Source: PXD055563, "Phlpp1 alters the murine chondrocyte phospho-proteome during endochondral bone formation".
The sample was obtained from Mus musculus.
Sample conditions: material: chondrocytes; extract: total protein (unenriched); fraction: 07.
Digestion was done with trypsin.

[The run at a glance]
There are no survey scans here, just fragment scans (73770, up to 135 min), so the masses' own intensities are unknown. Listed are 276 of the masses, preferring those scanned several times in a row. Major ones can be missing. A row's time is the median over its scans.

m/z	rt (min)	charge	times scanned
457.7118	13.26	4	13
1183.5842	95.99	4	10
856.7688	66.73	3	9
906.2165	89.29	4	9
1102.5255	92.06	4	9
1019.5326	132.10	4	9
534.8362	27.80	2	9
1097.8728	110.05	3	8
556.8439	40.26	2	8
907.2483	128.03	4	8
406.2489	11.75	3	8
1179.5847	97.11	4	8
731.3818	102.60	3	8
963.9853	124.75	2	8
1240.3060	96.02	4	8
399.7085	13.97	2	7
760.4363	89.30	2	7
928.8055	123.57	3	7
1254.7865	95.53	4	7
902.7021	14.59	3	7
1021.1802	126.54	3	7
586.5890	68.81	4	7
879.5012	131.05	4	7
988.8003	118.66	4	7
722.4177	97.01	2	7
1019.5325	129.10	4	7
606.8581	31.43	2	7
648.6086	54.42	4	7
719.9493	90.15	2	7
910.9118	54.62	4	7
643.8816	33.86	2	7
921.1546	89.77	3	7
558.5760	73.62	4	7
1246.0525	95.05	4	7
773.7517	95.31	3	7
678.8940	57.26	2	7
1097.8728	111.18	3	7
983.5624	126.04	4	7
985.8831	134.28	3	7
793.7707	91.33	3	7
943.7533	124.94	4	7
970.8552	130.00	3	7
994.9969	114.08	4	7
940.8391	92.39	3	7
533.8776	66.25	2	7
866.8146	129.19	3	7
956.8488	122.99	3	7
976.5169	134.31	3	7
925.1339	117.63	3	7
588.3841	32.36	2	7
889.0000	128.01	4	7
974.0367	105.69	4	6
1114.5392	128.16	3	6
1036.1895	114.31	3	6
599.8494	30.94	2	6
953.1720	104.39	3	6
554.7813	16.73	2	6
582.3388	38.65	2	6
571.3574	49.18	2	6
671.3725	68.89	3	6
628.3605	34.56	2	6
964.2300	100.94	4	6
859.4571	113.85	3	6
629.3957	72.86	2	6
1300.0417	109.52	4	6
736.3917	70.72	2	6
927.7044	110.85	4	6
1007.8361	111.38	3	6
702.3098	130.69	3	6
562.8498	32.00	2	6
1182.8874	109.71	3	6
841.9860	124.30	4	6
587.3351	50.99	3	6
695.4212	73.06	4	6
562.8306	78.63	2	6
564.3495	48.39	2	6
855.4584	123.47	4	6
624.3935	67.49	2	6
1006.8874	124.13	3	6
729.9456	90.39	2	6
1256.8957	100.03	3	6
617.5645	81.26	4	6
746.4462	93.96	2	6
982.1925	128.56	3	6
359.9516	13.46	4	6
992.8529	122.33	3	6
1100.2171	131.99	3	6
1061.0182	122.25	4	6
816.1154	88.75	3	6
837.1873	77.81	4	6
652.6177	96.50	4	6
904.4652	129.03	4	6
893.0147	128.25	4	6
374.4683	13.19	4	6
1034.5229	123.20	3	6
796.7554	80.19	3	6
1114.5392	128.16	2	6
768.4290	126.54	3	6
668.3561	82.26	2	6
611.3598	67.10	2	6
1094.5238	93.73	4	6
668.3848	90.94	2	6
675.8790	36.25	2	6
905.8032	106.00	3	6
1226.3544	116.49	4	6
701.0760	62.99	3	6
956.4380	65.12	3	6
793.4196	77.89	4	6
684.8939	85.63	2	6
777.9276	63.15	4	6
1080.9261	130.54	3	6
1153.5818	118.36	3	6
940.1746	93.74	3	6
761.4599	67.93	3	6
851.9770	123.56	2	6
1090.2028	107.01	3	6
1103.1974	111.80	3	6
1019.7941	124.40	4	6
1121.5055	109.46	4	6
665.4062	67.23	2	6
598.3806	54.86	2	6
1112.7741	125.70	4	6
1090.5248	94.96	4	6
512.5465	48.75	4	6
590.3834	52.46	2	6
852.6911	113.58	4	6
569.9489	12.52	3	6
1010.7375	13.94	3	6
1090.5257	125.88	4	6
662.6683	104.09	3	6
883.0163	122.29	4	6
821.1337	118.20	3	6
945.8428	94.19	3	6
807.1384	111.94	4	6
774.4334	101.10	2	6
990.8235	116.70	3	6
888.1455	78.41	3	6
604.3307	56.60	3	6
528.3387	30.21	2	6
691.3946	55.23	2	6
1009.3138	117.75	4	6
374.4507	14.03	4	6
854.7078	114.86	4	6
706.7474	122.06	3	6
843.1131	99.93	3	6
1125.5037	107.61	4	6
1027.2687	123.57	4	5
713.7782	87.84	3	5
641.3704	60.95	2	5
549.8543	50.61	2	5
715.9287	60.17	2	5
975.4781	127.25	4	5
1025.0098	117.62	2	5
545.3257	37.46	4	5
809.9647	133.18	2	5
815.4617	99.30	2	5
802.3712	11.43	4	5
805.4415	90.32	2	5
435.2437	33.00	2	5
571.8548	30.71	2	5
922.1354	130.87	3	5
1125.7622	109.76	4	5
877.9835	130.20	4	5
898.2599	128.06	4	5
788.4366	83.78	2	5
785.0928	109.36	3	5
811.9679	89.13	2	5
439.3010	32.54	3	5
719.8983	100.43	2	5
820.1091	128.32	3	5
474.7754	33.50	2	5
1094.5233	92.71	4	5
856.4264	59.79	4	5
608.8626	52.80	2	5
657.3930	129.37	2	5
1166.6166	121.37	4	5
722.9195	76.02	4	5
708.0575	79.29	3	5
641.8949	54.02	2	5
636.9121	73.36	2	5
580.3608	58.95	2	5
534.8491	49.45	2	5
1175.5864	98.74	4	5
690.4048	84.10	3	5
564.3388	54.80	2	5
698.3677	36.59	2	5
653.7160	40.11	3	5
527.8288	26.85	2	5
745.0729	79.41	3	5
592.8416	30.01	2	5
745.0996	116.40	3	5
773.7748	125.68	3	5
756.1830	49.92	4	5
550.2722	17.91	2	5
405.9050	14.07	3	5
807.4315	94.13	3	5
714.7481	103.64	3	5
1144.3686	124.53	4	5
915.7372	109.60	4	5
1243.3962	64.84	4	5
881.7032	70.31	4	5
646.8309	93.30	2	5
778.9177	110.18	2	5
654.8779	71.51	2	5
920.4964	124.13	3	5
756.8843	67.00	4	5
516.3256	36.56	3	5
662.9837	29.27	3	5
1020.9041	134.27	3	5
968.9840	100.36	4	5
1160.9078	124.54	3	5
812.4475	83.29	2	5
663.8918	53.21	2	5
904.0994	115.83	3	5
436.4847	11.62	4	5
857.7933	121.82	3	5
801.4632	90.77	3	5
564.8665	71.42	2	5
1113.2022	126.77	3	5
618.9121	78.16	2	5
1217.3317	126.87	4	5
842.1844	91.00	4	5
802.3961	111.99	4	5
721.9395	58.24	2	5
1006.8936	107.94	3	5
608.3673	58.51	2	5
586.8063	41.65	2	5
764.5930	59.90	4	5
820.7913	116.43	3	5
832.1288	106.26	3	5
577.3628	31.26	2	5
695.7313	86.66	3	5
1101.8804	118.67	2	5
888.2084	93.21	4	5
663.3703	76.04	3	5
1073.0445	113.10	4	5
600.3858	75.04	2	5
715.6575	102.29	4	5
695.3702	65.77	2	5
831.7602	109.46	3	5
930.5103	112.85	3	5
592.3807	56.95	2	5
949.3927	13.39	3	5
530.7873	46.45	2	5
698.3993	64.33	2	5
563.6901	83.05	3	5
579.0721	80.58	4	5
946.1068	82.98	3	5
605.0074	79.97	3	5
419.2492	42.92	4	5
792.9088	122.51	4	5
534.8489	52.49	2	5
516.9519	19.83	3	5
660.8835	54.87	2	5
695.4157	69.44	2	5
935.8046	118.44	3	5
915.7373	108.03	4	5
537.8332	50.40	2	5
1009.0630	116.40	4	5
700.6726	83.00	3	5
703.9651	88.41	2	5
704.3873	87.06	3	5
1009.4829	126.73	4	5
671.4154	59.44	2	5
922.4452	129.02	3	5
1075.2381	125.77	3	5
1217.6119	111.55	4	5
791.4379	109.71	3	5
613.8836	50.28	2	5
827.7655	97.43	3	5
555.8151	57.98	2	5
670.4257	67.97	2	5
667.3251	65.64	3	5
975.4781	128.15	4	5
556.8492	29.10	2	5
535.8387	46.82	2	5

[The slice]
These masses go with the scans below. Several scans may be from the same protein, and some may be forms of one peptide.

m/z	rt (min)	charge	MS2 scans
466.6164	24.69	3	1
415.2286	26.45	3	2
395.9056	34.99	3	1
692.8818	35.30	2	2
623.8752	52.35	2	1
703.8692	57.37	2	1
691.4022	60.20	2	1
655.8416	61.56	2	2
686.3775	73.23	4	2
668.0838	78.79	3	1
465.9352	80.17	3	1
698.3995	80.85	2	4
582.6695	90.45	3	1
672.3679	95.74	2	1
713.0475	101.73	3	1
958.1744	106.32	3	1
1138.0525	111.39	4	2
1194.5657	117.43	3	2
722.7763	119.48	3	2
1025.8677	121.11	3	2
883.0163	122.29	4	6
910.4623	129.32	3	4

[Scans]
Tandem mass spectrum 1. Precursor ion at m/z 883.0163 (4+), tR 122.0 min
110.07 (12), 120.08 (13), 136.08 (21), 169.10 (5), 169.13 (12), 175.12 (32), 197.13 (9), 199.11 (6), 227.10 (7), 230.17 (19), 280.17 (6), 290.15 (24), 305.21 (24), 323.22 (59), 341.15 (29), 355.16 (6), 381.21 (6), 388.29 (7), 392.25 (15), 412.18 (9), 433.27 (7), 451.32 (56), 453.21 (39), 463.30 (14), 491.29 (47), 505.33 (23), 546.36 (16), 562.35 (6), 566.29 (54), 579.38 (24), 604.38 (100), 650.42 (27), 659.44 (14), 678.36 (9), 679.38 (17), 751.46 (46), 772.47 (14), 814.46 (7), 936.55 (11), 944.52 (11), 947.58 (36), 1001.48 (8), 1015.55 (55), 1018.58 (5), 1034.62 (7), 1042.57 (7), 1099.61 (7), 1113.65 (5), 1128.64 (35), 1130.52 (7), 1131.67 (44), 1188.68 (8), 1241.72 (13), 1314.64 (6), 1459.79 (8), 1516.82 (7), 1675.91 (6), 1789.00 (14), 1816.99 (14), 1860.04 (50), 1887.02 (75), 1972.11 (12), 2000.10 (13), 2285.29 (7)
Peak annotations:
175.12 y1+
491.29 b1+
604.38 b2+
772.47 b4+
944.52 b6+
1015.55 b7+
1128.64 b8+
1241.72 b9+
463.30 a1+
341.15 int PAGD
381.21 int PSPV
412.18 int PAGDA
110.07 imm(H)
136.08 imm(Y)
305.21 intact tag
Suggested sequence: [+304.2071]-WLPAGDALLQMITIHLPSPVTAQK[+304.2071]YR selected as M+1
Reliability: 85%
From: Elongation factor 2 (Eef2, P58252)

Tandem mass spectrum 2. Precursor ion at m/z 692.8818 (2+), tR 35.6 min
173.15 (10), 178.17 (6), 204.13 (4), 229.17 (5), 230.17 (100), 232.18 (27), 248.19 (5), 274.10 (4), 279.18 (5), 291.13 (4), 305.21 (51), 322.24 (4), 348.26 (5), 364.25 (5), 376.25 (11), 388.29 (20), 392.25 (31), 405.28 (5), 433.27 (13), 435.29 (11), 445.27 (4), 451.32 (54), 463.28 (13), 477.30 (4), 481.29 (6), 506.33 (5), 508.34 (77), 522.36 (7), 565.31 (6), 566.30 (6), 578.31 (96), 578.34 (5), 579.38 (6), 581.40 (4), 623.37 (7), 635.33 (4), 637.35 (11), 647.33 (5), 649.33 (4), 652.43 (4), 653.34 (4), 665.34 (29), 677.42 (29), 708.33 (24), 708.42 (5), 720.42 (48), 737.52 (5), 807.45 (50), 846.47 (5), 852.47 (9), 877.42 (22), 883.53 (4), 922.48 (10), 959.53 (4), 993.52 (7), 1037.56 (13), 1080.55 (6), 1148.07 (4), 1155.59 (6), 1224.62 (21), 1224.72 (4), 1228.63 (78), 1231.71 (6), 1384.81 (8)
Peak annotations:
451.32 y1+
508.34 y2+
623.37 y3+
720.42 y4+
807.45 y5+
922.48 y6+
993.52 y7+
392.25 b1+
463.28 b2+
578.31 b3+
665.34 b4+
877.42 b6+
445.27 b2-H2O+
647.33 b4-H2O+
364.25 a1+
435.29 a2+
637.35 a4+
274.10 int AN[+0.9840]S
305.21 intact tag
Suggested sequence: [+304.2071]-SAN[+0.9840]SPDGK[+304.2071]
Reliability: 99%
From: Elongation factor 2 (Eef2, P58252)

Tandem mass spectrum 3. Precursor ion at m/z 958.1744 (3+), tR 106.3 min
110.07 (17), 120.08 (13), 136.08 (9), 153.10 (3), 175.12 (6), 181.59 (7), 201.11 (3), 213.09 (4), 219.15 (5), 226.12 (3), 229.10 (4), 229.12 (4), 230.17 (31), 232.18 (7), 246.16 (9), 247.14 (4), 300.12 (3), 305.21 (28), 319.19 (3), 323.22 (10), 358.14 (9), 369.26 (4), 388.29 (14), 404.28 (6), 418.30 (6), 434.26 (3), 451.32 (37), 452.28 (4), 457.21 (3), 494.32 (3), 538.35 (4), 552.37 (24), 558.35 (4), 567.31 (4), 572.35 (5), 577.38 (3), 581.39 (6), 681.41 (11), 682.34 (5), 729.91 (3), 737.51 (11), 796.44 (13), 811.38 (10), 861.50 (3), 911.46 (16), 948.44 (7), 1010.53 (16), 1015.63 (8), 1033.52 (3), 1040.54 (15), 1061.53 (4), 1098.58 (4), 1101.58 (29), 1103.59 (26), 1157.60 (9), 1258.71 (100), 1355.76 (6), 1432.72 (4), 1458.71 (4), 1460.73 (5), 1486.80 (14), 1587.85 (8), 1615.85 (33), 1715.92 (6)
Peak annotations:
451.32 y1+
552.37 y2+
681.41 y3+
796.44 y4+
911.46 y5+
1010.53 y6+
1157.60 y7+
737.51 b1+
369.26 b1++
1015.63 b3+
572.35 b4++
1258.71 b5+
1355.76 b6+
1486.80 b7+
1615.85 b8+
1587.85 a8+
201.11 int PM-CO
213.09 int DP
219.15 int VF-CO
229.10 int PM
229.12 int EV
247.14 int VF
358.14 int PME
457.21 int PMEV
120.08 imm(F)
305.21 intact tag
Suggested sequence: [+304.2071]-K[+304.2071]FMQDPMEVFVDDETK[+304.2071] selected as M+1
Reliability: 99%
From: ATP-dependent RNA helicase DDX39A (Ddx39a, Q8VDW0)

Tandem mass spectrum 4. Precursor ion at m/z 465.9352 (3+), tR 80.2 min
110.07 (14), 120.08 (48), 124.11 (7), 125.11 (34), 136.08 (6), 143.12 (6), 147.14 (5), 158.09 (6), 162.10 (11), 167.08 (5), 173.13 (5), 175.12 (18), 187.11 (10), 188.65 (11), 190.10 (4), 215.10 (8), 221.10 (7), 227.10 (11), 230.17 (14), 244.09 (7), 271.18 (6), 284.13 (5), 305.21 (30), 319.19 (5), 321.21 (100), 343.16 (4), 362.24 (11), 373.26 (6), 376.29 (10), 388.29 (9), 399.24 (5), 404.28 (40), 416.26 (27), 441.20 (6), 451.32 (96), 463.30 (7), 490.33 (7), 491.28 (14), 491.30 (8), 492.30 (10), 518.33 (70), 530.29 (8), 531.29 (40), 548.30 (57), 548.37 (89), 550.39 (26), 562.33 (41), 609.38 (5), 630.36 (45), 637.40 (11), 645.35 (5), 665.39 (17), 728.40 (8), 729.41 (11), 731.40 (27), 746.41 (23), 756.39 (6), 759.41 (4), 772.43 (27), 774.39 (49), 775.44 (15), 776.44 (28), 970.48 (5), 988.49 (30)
Peak annotations:
175.12 y1+
416.26 y3+
531.29 y4+
630.36 y5+
731.40 y6+
404.28 b1+
518.33 b2+
665.39 b3+
158.09 y1-NH3+
271.18 y2-NH3+
399.24 y3-NH3+
376.29 a1+
490.33 a2+
637.40 a3+
343.16 int VDQ
120.08 imm(F)
305.21 intact tag
Suggested sequence: [+304.2071]-VNFTVDQIR
Reliability: 99%
From: Elongation factor 2 (Eef2, P58252)

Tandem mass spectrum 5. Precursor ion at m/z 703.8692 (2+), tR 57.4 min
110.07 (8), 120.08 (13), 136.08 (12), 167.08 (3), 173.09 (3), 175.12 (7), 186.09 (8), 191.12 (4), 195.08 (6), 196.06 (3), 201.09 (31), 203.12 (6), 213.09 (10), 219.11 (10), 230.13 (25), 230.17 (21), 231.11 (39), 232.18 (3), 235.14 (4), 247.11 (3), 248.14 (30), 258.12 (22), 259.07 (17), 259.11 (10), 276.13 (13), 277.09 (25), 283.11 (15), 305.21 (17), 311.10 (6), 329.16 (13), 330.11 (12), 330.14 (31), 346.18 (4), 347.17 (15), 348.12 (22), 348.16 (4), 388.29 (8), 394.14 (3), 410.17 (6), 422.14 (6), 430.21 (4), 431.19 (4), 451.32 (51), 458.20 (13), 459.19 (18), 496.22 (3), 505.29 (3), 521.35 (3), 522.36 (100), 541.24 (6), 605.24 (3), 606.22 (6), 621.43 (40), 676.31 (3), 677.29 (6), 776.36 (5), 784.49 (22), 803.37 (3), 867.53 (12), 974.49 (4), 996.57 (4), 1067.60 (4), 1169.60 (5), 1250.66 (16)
Peak annotations:
451.32 y1+
522.36 y2+
621.43 y3+
784.49 y4+
276.13 b2+
347.17 b3+
867.53 y5-CH4SO+
996.57 y6-CH4SO+
1067.60 y7-CH4SO+
258.12 b2-H2O+
259.11 b2-NH3+
329.16 b3-H2O+
330.14 b3-NH3+
458.20 b4-H2O+
459.19 b4-NH3+
605.24 b5-H2O+
606.22 b5-NH3+
248.14 a2+
173.09 int AE-CO
191.12 int FA-CO
201.09 int AE
219.11 int FA
259.07 int EM[+15.9949]-H2O
277.09 int EM[+15.9949]
283.11 int M[+15.9949]Y-CO
311.10 int M[+15.9949]Y
330.11 int AEM[+15.9949]-H2O
348.12 int AEM[+15.9949]
348.16 int FAE
410.17 int M[+15.9949]YV
120.08 imm(F)
136.08 imm(Y)
305.21 intact tag
Suggested sequence: QFAEM[+15.9949]YVAK[+304.2071]
Reliability: 99%
From: Elongation factor 2 (Eef2, P58252)

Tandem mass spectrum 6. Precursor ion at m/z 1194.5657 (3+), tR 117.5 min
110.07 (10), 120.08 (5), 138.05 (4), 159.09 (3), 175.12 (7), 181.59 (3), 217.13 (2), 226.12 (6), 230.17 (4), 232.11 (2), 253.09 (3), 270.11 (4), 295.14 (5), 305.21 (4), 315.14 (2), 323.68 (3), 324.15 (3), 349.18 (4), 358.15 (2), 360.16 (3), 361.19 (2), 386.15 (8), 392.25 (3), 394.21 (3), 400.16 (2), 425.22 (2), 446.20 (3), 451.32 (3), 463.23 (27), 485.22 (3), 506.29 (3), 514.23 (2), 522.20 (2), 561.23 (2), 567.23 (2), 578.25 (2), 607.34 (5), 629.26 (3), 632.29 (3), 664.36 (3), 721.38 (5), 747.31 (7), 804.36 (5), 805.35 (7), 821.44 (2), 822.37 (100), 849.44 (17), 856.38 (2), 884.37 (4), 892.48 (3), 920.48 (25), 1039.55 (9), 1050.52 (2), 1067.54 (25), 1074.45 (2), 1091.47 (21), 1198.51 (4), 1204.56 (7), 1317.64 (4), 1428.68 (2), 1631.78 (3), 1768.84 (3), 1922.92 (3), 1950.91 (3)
Peak annotations:
175.12 y1+
349.18 y3+
463.23 y4+
578.25 y5+
822.37 y7+
1091.47 y10+
1204.56 y11+
1317.64 y12+
1631.78 y14+
1768.84 y15+
392.25 b1+
506.29 b2+
607.34 b3+
664.36 b4+
721.38 b5+
849.44 b6+
920.48 b7+
1067.54 b8+
1950.91 b15+
446.20 y4-NH3+
561.23 y5-NH3+
804.36 y7-H2O+
805.35 y7-NH3+
1074.45 y10-NH3+
1428.68 y13-NH3+
1050.52 b8-NH3+
821.44 a6+
892.48 a7+
1039.55 a8+
1922.92 a15+
226.12 int PQ
253.09 int DH
270.11 int PGD
315.14 int WQ
324.15 int HW
360.16 int DPF
386.15 int PQC[+57.0215]
400.16 int FDH
485.22 int PQC[+57.0215]V
514.23 int PGDPF
522.20 int C[+57.0215]VFD
567.23 int DHWQ
629.26 int PGDPFD
632.29 int PQC[+57.0215]VF
747.31 int PQC[+57.0215]VFD
110.07 imm(H)
120.08 imm(F)
159.09 imm(W)
305.21 intact tag
Suggested sequence: [+304.2071]-SNTGGQAFPQC[+57.0215]VFDHWQILPGDPFDNSSR
Reliability: 99%
From: Elongation factor 2 (Eef2, P58252)

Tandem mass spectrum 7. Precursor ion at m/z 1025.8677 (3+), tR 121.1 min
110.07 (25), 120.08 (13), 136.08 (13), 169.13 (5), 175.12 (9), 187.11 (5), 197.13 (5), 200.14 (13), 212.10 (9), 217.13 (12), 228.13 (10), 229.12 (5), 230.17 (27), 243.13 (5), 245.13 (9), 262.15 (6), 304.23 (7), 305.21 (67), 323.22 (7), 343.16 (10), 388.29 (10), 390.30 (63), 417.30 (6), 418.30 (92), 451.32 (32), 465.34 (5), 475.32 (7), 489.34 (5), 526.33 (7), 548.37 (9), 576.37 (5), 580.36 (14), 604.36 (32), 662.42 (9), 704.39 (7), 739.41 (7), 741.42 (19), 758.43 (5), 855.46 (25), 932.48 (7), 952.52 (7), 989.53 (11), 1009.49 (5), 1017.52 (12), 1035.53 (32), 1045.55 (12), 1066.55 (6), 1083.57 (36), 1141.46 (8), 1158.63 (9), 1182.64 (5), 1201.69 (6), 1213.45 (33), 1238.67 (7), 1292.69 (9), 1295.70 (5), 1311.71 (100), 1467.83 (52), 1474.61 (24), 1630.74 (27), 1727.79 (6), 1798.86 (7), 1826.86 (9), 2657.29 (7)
Peak annotations: -
Suggested sequence: no confident match

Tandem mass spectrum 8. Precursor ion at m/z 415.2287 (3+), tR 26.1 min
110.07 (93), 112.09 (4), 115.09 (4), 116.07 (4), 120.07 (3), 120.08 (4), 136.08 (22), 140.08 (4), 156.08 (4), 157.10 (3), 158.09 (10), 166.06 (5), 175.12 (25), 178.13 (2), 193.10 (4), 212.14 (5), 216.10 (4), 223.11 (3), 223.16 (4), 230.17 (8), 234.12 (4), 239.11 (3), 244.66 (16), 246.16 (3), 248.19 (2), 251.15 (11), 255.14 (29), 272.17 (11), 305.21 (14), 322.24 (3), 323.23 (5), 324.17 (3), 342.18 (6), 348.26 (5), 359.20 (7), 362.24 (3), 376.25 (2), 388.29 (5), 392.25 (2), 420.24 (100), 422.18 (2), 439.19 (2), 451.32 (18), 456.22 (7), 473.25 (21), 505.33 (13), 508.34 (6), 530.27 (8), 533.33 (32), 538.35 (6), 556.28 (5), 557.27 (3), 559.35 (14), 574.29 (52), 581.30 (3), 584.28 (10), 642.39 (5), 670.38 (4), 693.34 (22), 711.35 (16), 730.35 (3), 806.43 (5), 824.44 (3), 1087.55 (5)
Peak annotations:
175.12 y1+
272.17 y2+
359.20 y3+
473.25 y4+
574.29 y5+
711.35 y6+
824.44 y7+
420.24 b1+
533.33 b2+
670.38 b3+
158.09 y1-NH3+
255.14 y2-NH3+
342.18 y3-NH3+
456.22 y4-NH3+
556.28 y5-H2O+
557.27 y5-NH3+
693.34 y6-H2O+
806.43 y7-H2O+
392.25 a1+
505.33 a2+
642.39 a3+
216.10 int TN
223.16 int LH-CO
239.11 int HT
251.15 int LH
110.07 imm(H)
112.09 imm(R-NH3)
305.21 intact tag
Suggested sequence: [+304.2071]-DLHTNSPR
Reliability: 99%
From: Phosphatidylserine decarboxylase proenzyme, mitochondrial (Pisd, Q8BSF4)

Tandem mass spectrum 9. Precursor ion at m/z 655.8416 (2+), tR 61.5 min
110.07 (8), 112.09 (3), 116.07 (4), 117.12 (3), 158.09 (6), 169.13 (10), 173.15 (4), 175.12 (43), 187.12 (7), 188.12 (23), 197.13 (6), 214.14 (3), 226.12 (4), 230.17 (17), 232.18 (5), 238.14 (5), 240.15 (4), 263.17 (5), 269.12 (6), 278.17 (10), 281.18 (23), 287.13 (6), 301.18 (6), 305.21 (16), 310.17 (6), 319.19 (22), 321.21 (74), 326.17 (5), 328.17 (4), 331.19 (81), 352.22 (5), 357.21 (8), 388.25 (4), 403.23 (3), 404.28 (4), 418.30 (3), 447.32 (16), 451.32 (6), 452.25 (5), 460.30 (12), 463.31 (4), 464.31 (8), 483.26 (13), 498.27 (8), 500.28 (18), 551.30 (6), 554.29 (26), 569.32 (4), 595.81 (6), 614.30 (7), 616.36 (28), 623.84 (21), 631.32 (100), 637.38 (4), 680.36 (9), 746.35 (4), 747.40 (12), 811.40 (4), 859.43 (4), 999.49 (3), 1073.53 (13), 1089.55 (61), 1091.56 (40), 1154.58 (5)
Peak annotations:
175.12 y1+
403.23 y3+
500.28 y4+
631.32 y5+
746.35 y6+
859.43 y7+
452.25 b1+
680.36 b3+
811.40 b4+
158.09 y1-NH3+
287.13 y2-NH3+
483.26 y4-NH3+
614.30 y5-NH3+
616.36 b3-CH4SO+
747.40 b4-CH4SO+
623.84 prec-CH4SO++
326.17 int PVE
328.17 int MPV
112.09 imm(R-NH3)
305.21 intact tag
Suggested sequence: [+304.2071]-M[+15.9949]IDMPVER
Reliability: 99%
From: RNA-binding protein with serine-rich domain 1 (Rnps1, Q99M28)

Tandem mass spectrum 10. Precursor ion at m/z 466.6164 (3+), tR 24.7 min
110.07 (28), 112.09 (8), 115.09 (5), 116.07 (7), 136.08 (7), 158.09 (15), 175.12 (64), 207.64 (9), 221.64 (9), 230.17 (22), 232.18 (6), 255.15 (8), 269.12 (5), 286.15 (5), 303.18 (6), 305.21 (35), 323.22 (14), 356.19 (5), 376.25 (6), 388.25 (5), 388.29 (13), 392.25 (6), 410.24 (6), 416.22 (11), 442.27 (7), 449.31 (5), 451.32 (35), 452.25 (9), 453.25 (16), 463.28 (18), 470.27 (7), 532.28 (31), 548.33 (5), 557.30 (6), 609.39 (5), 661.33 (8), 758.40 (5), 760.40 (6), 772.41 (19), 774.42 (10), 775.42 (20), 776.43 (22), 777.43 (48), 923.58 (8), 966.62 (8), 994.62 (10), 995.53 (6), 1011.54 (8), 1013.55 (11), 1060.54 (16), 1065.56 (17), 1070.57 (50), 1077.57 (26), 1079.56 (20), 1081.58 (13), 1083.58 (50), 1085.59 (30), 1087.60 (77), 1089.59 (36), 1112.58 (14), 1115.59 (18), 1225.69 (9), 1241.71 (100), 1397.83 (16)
Peak annotations:
175.12 y1+
303.18 y2+
532.28 y5+
661.33 y6+
923.58 b3+
994.62 b4+
548.33 b5++
158.09 y1-NH3+
286.15 y2-NH3+
966.62 a4+
1397.83 prec+
112.09 imm(R-NH3)
305.21 intact tag
Suggested sequence: [+304.2071]-K[+304.2071]EGATQR
Reliability: 90%
From: F-BAR domain only protein 2 (Fcho2, Q3UQN2)

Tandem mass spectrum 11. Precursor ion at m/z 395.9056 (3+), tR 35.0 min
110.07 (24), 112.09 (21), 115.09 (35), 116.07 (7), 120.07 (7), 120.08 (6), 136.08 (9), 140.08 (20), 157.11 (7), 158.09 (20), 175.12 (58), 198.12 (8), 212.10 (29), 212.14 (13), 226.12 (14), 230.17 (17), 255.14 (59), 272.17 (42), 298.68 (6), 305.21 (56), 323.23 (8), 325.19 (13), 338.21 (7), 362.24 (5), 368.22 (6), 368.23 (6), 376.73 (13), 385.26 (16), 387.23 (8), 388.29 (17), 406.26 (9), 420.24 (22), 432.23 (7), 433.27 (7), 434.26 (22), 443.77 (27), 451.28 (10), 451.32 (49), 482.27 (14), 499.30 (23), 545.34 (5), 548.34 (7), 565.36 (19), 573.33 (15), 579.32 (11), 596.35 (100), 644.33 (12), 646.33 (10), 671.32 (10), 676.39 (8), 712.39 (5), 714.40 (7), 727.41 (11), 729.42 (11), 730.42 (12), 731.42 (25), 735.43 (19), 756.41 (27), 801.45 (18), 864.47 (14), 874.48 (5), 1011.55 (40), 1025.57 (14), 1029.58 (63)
Peak annotations:
175.12 y1+
272.17 y2+
385.26 y3+
499.30 y4+
596.35 y5+
298.68 y5++
376.73 y6++
434.26 b1+
801.45 b4+
157.11 y1-H2O+
158.09 y1-NH3+
255.14 y2-NH3+
368.23 y3-NH3+
482.27 y4-NH3+
579.32 y5-NH3+
735.43 y6-NH3+
368.22 y6-NH3++
573.33 b2-NH3+
406.26 a1+
325.19 int PNL
112.09 imm(R-NH3)
305.21 intact tag
Suggested sequence: [+304.2071]-ERPNLPR
Reliability: 99%
From: TraB domain-containing protein (Q8CF50)

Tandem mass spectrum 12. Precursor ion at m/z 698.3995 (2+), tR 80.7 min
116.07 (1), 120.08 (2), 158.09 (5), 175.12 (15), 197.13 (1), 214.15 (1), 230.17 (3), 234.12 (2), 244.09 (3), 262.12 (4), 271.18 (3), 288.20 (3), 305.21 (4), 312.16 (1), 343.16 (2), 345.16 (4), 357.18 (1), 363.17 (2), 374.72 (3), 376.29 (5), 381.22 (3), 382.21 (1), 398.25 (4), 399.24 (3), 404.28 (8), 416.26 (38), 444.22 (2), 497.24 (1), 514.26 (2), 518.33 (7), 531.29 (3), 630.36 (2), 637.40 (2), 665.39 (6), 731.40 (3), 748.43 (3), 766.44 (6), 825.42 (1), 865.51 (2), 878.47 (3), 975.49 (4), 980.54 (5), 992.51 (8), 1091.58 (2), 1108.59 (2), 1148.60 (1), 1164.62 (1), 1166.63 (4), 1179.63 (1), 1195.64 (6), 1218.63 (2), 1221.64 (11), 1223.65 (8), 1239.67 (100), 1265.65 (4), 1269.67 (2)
The same neutral mass as scan 4, in a different charge state. Shared peaks include that scan's b1+, b2+, b3+, y1+, y3+, y4+, y5+ and y6+.
Peak annotations:
175.12 y1+
288.20 y2+
416.26 y3+
531.29 y4+
630.36 y5+
731.40 y6+
878.47 y7+
992.51 y8+
404.28 b1+
518.33 b2+
665.39 b3+
766.44 b4+
865.51 b5+
980.54 b6+
1108.59 b7+
158.09 y1-NH3+
271.18 y2-NH3+
398.25 y3-H2O+
399.24 y3-NH3+
514.26 y4-NH3+
975.49 y8-NH3+
748.43 b4-H2O+
376.29 a1+
637.40 a3+
234.12 int NF-CO
244.09 int DQ
262.12 int NF
343.16 int VDQ
345.16 int NFT-H2O
357.18 int DQI
363.17 int NFT
120.08 imm(F)
305.21 intact tag
Suggested sequence: [+304.2071]-VNFTVDQIR
Reliability: 99%
From: Elongation factor 2 (Eef2, P58252)

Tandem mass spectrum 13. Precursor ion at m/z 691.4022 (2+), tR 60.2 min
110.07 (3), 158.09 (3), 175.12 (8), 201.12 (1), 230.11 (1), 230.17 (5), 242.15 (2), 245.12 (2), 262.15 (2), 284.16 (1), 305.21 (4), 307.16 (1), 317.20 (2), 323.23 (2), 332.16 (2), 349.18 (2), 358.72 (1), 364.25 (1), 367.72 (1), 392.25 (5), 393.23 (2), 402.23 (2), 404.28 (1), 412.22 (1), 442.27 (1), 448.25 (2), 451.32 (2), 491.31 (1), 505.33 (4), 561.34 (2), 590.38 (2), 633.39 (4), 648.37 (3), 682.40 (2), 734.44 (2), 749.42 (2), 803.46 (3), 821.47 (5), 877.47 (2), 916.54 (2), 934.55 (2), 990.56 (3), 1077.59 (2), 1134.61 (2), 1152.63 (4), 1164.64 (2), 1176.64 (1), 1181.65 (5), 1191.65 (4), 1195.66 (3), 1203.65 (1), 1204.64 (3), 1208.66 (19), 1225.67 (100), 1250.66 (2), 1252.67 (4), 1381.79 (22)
Peak annotations:
175.12 y1+
262.15 y2+
349.18 y3+
448.25 y4+
561.34 y5+
648.37 y6+
749.42 y7+
877.47 y8+
990.56 y9+
392.25 b1+
505.33 b2+
633.39 b3+
734.44 b4+
821.47 b5+
934.55 b6+
158.09 y1-NH3+
245.12 y2-NH3+
332.16 y3-NH3+
803.46 b5-H2O+
916.54 b6-H2O+
364.25 a1+
682.40 prec-H2O++
1381.79 prec+
305.21 intact tag
Suggested sequence: [+304.2071]-SLQTSLVSSR
Reliability: 99%
From: SNW domain-containing protein 1 (Snw1, Q9CSN1)

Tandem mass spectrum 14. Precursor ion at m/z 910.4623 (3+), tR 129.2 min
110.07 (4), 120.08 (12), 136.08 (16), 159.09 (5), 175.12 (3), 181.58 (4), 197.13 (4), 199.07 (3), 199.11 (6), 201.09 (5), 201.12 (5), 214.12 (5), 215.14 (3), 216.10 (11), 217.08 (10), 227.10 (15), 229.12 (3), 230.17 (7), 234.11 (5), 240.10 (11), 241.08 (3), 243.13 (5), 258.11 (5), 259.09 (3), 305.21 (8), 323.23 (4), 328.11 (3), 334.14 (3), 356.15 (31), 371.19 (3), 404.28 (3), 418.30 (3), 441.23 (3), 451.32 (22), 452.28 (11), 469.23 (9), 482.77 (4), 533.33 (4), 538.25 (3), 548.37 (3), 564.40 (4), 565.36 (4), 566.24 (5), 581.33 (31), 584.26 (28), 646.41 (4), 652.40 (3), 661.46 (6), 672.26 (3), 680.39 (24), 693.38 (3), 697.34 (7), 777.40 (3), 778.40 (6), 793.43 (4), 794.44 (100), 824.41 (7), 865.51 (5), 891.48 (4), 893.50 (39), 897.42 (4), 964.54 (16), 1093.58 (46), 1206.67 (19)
Peak annotations:
234.11 y2+
452.28 b1+
581.33 b2+
680.39 b3+
794.44 b4+
893.50 b5+
964.54 b6+
1093.58 b7+
1206.67 b8+
216.10 y2-H2O+
217.08 y2-NH3+
652.40 a3+
865.51 a5+
199.11 int PE-CO
201.09 int AE
201.12 int IS
214.12 int VN
215.14 int EL-CO
227.10 int PE
229.12 int EV
240.10 int EQ-H2O
241.08 int EE-H2O
243.13 int EL
258.11 int EQ
259.09 int EE
356.15 int PEE
371.19 int IEQ
469.23 int ELPE
584.26 int PEEID
697.34 int PEEIDI
120.08 imm(F)
136.08 imm(Y)
305.21 intact tag
Suggested sequence: [+304.2071]-FEVNVAELPEEIDISTYIEQS
Reliability: 90%
From: ATP-dependent RNA helicase DDX39A (Ddx39a, Q8VDW0)

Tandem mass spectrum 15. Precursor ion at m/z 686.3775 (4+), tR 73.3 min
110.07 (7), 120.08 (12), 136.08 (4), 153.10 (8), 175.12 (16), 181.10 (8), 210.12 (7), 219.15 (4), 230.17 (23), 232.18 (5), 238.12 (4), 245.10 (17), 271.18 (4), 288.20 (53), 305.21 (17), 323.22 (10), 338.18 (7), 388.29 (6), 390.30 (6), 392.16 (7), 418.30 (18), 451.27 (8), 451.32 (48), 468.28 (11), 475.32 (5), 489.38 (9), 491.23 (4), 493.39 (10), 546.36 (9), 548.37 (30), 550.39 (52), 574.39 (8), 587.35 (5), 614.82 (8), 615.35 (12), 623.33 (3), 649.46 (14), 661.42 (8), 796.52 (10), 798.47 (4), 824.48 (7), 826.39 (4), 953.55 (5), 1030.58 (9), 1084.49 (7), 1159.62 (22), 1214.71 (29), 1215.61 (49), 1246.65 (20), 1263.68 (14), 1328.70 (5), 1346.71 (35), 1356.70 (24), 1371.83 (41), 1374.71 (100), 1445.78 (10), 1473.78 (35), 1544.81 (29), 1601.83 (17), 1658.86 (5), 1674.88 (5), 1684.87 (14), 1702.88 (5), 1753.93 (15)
Peak annotations:
451.32 y1+
550.39 y2+
649.46 y3+
796.52 y4+
451.27 b5++
1030.58 b6+
1159.62 b7+
1246.65 b8+
1374.71 b9+
1473.78 b10+
1544.81 b11+
1601.83 b12+
1702.88 b13+
614.82 b8-H2O++
1356.70 b9-H2O+
1684.87 b13-H2O+
1346.71 a9+
1445.78 a10+
1674.88 a13+
245.10 int PM[+15.9949]
392.16 int PM[+15.9949]F
491.23 int PM[+15.9949]FV
110.07 imm(H)
120.08 imm(F)
305.21 intact tag
Suggested sequence: [+304.2071]-RGHVFEESQVAGTPM[+15.9949]FVVK[+304.2071]
Reliability: 99%
From: Elongation factor 2 (Eef2, P58252)

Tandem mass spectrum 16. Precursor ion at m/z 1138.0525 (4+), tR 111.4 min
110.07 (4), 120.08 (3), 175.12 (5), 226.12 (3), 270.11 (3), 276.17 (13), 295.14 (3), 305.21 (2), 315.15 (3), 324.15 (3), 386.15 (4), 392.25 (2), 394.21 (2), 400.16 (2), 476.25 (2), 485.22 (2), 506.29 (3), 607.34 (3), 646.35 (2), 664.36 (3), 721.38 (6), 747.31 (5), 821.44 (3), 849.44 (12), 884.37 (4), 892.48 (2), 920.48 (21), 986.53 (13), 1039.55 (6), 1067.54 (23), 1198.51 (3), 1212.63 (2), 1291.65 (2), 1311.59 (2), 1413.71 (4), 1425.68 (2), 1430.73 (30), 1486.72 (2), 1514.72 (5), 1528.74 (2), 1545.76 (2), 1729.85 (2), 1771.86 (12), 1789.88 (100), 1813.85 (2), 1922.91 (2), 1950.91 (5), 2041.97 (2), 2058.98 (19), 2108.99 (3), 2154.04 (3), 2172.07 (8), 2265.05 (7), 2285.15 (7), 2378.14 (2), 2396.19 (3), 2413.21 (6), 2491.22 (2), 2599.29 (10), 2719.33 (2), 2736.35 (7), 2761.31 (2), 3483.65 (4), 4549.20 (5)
Against scan 6, the neutral mass is about 967.51 Da heavier. The peaks in common include scan 6's b3+, b4+, b5+, b6+, b7+, b8+, b15+ and y1+. Moved by the same mass: scan 6's y4+ to 1430.73 (y13+ here), y5+ to 1545.76 (y14+ here), y7+ to 1789.88 (y16+ here), y10+ to 2058.98 (y19+ here), y11+ to 2172.07 (y20+ here).
Peak annotations:
175.12 y1+
276.17 y2+
476.25 y4+
986.53 y9+
1430.73 y13+
1545.76 y14+
1789.88 y16+
2058.98 y19+
2172.07 y20+
2285.15 y21+
2413.21 y22+
2599.29 y23+
2736.35 y24+
392.25 b1+
506.29 b2+
607.34 b3+
664.36 b4+
721.38 b5+
849.44 b6+
920.48 b7+
1067.54 b8+
1813.85 b14+
1950.91 b15+
2265.05 b17+
2378.14 b18+
2491.22 b19+
1212.63 y11-NH3+
1413.71 y13-NH3+
1528.74 y14-NH3+
1771.86 y16-H2O+
2041.97 y19-NH3+
2396.19 y22-NH3+
2719.33 y24-NH3+
646.35 b4-H2O+
821.44 a6+
892.48 a7+
1039.55 a8+
1922.91 a15+
4549.20 prec+
226.12 int PQ
270.11 int PGD
315.15 int WQ
324.15 int HW
386.15 int PQC[+57.0215]
400.16 int FDH
485.22 int PQC[+57.0215]V
747.31 int PQC[+57.0215]VFD
110.07 imm(H)
120.08 imm(F)
305.21 intact tag
Suggested sequence: [+304.2071]-SNTGGQAFPQC[+57.0215]VFDHWQILPGDPFDNSSRPSQVVAETR
Reliability: 99%
From: Elongation factor 2 (Eef2, P58252)

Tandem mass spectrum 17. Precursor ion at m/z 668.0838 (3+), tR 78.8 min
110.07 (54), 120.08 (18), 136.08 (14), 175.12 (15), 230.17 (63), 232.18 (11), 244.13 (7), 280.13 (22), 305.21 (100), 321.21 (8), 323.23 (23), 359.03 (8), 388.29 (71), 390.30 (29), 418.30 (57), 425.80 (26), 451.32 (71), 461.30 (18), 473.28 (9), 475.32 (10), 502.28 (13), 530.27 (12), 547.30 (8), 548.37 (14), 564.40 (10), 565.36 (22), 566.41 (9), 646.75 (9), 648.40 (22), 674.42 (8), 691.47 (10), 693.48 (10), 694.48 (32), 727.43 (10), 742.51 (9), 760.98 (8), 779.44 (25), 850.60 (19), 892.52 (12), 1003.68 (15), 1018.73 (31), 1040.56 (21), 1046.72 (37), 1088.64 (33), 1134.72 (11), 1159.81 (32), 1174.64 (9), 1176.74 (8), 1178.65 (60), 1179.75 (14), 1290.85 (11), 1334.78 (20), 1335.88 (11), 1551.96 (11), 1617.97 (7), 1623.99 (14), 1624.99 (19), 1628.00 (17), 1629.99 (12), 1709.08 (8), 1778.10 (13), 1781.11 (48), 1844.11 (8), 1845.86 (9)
Peak annotations:
451.32 y1+
565.36 y2+
418.30 b1+
850.60 b2+
425.80 b2++
1046.72 b4+
1159.81 b5+
1290.85 b6+
648.40 y3-CH4SO+
779.44 y4-CH4SO+
892.52 y5-CH4SO+
1088.64 y7-CH4SO+
390.30 a1+
1018.73 a4+
646.75 prec-CH4SO+++
742.51 int K[+304.2071]PVL
305.21 intact tag
Suggested sequence: [+304.2071]-IK[+304.2071]PVLMM[+15.9949]NK[+304.2071]
Reliability: 90%
Lower-ranked matches: [+304.2071]-IK[+304.2071]PVLM[+15.9949]MNK[+304.2071] (confidence 10%)
From: Elongation factor 2 (Eef2, P58252)

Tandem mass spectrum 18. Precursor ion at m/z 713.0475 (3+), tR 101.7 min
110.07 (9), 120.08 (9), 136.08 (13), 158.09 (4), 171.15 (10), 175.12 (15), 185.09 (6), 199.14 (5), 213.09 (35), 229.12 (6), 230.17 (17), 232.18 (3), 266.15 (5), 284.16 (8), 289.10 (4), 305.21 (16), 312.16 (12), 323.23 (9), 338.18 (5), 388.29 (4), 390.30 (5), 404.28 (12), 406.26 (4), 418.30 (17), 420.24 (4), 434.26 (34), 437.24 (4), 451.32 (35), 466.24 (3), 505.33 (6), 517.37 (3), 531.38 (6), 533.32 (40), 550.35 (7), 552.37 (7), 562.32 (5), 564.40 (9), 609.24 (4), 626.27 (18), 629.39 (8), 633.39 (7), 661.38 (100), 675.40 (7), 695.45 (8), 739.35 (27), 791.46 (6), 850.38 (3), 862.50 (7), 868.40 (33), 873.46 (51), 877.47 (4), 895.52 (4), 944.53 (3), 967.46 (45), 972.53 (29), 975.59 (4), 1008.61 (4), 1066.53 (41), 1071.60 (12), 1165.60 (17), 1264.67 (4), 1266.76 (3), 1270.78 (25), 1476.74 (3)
Peak annotations:
175.12 y1+
338.18 y2+
466.24 y3+
626.27 y4+
739.35 y5+
868.40 y6+
967.46 y7+
1066.53 y8+
1165.60 y9+
1264.67 y10+
1476.74 y12+
434.26 b1+
533.32 b2+
661.38 b3+
873.46 b5+
972.53 b6+
1071.60 b7+
158.09 y1-NH3+
609.24 y4-NH3+
850.38 y6-H2O+
406.26 a1+
505.33 a2+
633.39 a3+
944.53 a6+
171.15 int VV-CO
185.09 int PD-CO
199.14 int VV
213.09 int PD
229.12 int VE
289.10 int C[+57.0215]Q
312.16 int PDV
136.08 imm(Y)
305.21 intact tag
Suggested sequence: [+304.2071]-EVQPDVVVVELC[+57.0215]QYR
Reliability: 99%
From: TraB domain-containing protein (Q8CF50)

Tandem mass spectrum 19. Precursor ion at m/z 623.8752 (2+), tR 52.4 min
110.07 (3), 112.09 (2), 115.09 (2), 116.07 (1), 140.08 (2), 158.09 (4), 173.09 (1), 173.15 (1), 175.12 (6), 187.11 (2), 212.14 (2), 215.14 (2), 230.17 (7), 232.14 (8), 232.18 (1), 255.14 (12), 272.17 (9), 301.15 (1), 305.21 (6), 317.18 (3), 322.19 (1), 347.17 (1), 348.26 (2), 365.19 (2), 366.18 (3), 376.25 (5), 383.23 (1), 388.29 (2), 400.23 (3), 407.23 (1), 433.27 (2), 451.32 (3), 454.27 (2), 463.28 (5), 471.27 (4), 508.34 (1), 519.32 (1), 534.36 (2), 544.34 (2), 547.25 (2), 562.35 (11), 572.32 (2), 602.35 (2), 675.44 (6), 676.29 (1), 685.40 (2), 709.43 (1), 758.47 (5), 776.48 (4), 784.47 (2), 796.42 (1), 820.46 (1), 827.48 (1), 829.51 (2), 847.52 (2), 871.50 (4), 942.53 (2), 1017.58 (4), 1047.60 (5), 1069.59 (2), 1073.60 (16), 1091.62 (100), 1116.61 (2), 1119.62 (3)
Peak annotations:
175.12 y1+
272.17 y2+
400.23 y3+
471.27 y4+
572.32 y5+
685.40 y6+
784.47 y7+
871.50 y8+
376.25 b1+
463.28 b2+
562.35 b3+
675.44 b4+
776.48 b5+
847.52 b6+
158.09 y1-NH3+
255.14 y2-NH3+
544.34 b3-H2O+
758.47 b5-H2O+
829.51 b6-H2O+
348.26 a1+
534.36 a3+
301.15 int TAQ
112.09 imm(R-NH3)
305.21 intact tag
Suggested sequence: [+304.2071]-ASVLTAQPR
Reliability: 99%
From: Elongation factor 2 (Eef2, P58252)

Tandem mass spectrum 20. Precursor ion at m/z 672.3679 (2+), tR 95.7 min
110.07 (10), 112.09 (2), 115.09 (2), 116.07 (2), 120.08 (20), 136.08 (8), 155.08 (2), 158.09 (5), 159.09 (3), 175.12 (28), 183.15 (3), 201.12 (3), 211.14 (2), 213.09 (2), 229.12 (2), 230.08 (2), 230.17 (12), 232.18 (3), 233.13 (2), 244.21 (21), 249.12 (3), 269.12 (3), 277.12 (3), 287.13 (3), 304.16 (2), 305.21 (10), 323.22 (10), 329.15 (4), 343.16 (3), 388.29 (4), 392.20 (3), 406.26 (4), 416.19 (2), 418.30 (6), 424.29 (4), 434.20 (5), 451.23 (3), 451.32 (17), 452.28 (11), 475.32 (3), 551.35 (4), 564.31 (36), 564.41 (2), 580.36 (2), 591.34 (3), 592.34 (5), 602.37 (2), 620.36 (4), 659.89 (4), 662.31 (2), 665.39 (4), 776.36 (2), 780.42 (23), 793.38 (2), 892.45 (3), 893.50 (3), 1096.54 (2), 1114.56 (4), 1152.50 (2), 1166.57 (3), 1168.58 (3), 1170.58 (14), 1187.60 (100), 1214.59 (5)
Peak annotations:
175.12 y1+
304.16 y2+
451.23 y3+
564.31 y4+
793.38 y6+
892.45 y7+
452.28 b1+
551.35 b2+
665.39 b3+
780.42 b4+
893.50 b5+
158.09 y1-NH3+
287.13 y2-NH3+
434.20 y3-NH3+
662.31 y5-NH3+
776.36 y6-NH3+
424.29 a1+
329.15 int VND
343.16 int NDI
112.09 imm(R-NH3)
120.08 imm(F)
305.21 intact tag
Suggested sequence: [+304.2071]-FVNDIFER
Reliability: 99%
From: Histone H2B type 1-C/E/G (H2bc4, Q6ZWY9) (or a close relative)

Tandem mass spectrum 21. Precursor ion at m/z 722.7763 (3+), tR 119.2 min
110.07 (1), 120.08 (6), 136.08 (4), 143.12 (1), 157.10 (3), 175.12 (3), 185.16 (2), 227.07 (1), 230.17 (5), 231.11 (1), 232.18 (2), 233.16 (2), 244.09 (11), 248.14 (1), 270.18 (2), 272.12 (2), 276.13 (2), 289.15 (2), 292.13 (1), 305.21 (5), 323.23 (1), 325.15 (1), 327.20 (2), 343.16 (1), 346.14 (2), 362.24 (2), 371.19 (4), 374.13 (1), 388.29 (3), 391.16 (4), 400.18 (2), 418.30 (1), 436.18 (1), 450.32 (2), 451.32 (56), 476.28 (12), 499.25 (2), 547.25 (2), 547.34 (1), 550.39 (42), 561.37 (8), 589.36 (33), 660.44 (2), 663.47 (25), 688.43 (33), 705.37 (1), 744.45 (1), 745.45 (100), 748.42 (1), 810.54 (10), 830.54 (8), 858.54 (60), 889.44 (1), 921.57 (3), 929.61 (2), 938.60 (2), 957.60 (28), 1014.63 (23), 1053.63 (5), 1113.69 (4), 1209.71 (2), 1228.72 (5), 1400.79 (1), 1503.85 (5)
Peak annotations:
451.32 y1+
550.39 y2+
663.47 y3+
810.54 y4+
938.60 y5+
1053.63 y6+
1209.71 y8+
362.24 b1+
476.28 b2+
589.36 b3+
688.43 b4+
745.45 b5+
858.54 b6+
957.60 b7+
1014.63 b8+
1113.69 b9+
1228.72 b10+
1503.85 b12+
921.57 y5-NH3+
561.37 a3+
660.44 a4+
830.54 a6+
929.61 a7+
157.10 int VG
244.09 int DQ
248.14 int QF-CO
270.18 int IVG
272.12 int GVD
276.13 int QF
327.20 int NIV
343.16 int VDQ
371.19 int VGVD
391.16 int DQF
400.18 int GVDQ
120.08 imm(F)
305.21 intact tag
Suggested sequence: [+304.2071]-GNIVGLVGVDQFLVK[+304.2071]
Reliability: 99%
From: Elongation factor 2 (Eef2, P58252)

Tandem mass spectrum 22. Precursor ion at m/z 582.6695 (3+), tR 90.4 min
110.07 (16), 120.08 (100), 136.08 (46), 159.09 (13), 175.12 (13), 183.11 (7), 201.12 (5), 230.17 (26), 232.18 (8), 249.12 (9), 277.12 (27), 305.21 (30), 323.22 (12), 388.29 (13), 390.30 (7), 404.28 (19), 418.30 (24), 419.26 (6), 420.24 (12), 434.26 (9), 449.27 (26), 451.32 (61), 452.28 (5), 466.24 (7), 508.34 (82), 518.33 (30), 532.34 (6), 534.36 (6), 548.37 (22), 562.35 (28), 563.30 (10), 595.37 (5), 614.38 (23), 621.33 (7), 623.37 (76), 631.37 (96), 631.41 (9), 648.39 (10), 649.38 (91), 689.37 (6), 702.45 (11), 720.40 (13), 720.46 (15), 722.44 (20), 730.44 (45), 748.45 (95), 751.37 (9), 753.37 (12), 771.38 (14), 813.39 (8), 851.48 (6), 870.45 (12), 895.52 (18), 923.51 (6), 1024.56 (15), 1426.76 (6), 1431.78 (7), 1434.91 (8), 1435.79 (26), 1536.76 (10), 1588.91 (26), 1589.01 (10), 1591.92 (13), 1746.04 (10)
Peak annotations:
451.32 y1+
508.34 y2+
623.37 y3+
722.44 y4+
851.48 y5+
449.27 b2+
562.35 b3+
649.38 b4+
748.45 b5+
895.52 b6+
1024.56 b7+
631.37 b4-H2O+
730.44 b5-H2O+
534.36 a3+
720.46 a5+
183.11 int SI-H2O
201.12 int SI
249.12 int FE-CO
277.12 int FE
120.08 imm(F)
305.21 intact tag
Suggested sequence: [+304.2071]-GSISVFEVDGK[+304.2071]
Reliability: 99%
From: Histone acetyltransferase KAT7 (Kat7, Q5SVQ0)

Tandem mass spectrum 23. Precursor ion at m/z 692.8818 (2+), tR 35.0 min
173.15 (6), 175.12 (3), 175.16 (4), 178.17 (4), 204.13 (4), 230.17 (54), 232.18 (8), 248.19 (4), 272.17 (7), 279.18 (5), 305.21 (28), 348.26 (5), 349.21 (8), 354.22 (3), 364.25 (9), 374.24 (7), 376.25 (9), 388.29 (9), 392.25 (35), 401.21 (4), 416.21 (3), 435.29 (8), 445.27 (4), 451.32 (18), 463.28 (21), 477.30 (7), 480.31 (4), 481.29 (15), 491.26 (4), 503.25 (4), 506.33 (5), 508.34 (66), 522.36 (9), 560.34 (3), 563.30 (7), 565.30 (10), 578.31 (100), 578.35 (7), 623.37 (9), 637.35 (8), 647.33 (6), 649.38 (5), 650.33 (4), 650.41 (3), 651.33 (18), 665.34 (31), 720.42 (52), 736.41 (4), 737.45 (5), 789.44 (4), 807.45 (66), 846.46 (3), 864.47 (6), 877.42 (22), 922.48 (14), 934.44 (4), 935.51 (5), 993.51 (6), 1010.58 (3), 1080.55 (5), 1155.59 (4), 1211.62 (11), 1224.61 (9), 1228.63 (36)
Same precursor as scan 2. The peaks in common include scan 2's b6+, y1+, y2+, y3+, y4+, y5+, y6+ and y7+.
Peak annotations:
451.32 y1+
508.34 y2+
623.37 y3+
720.42 y4+
807.45 y5+
922.48 y6+
993.51 y7+
392.25 b1+
463.28 b2+
578.31 b3+
665.34 b4+
877.42 b6+
934.44 b7+
789.44 y5-H2O+
445.27 b2-H2O+
647.33 b4-H2O+
364.25 a1+
435.29 a2+
637.35 a4+
305.21 intact tag
Suggested sequence: [+304.2071]-SAN[+0.9840]SPDGK[+304.2071]
Reliability: 99%
From: Elongation factor 2 (Eef2, P58252)

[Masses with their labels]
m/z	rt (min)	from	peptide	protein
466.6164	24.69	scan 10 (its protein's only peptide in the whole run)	[+304.2071]-K[+304.2071]EGATQR	Fcho2 (rests on one peptide)
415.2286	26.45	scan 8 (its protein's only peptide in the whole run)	[+304.2071]-DLHTNSPR	Pisd (rests on one peptide)
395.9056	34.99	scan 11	[+304.2071]-ERPNLPR	TraB domain-containing protein (Q8CF50)
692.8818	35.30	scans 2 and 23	[+304.2071]-SAN[+0.9840]SPDGK[+304.2071]	Eef2
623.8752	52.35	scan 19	[+304.2071]-ASVLTAQPR	Eef2
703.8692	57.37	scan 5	QFAEM[+15.9949]YVAK[+304.2071]	Eef2
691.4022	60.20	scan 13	[+304.2071]-SLQTSLVSSR	Snw1
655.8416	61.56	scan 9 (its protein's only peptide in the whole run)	[+304.2071]-M[+15.9949]IDMPVER	Rnps1 (rests on one peptide)
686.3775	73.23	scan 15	[+304.2071]-RGHVFEESQVAGTPM[+15.9949]FVVK[+304.2071]	Eef2
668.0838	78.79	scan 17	[+304.2071]-IK[+304.2071]PVLMM[+15.9949]NK[+304.2071] (site uncertain)	Eef2
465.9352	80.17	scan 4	[+304.2071]-VNFTVDQIR	Eef2
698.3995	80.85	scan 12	[+304.2071]-VNFTVDQIR	Eef2
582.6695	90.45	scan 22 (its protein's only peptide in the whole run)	[+304.2071]-GSISVFEVDGK[+304.2071]	Kat7 (rests on one peptide)
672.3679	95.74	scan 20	[+304.2071]-FVNDIFER	H2bc4 (or a close relative)
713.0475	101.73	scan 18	[+304.2071]-EVQPDVVVVELC[+57.0215]QYR	TraB domain-containing protein (Q8CF50)
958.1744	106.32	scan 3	[+304.2071]-K[+304.2071]FMQDPMEVFVDDETK[+304.2071] selected as M+1	Ddx39a
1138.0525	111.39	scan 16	[+304.2071]-SNTGGQAFPQC[+57.0215]VFDHWQILPGDPFDNSSRPSQVVAETR	Eef2
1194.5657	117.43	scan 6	[+304.2071]-SNTGGQAFPQC[+57.0215]VFDHWQILPGDPFDNSSR	Eef2
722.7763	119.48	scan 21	[+304.2071]-GNIVGLVGVDQFLVK[+304.2071]	Eef2
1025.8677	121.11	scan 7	not assigned	-
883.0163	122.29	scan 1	[+304.2071]-WLPAGDALLQMITIHLPSPVTAQK[+304.2071]YR selected as M+1	Eef2
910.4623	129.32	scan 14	[+304.2071]-FEVNVAELPEEIDISTYIEQS	Ddx39a

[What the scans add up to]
- Scans 1, 2, 4, 5, 6, 12, 15, 16, 17, 19, 21 and 23: 10 peptides of Elongation factor 2 (Eef2, P58252). These scans cover residues 2-10, 151-159, 227-235, 276-283, 343-368, 467-481, 731-739, 767-785 and 802-839 of its 858 residues.
- Scans 3 and 14: 2 peptides of ATP-dependent RNA helicase DDX39A (Ddx39a, Q8VDW0). These scans cover residues 240-255 and 406-426 of its 427 residues.
- Scans 11 and 18: 2 peptides of TraB domain-containing protein (Q8CF50). These scans cover residues 55-61 and 96-110 of its 320 residues.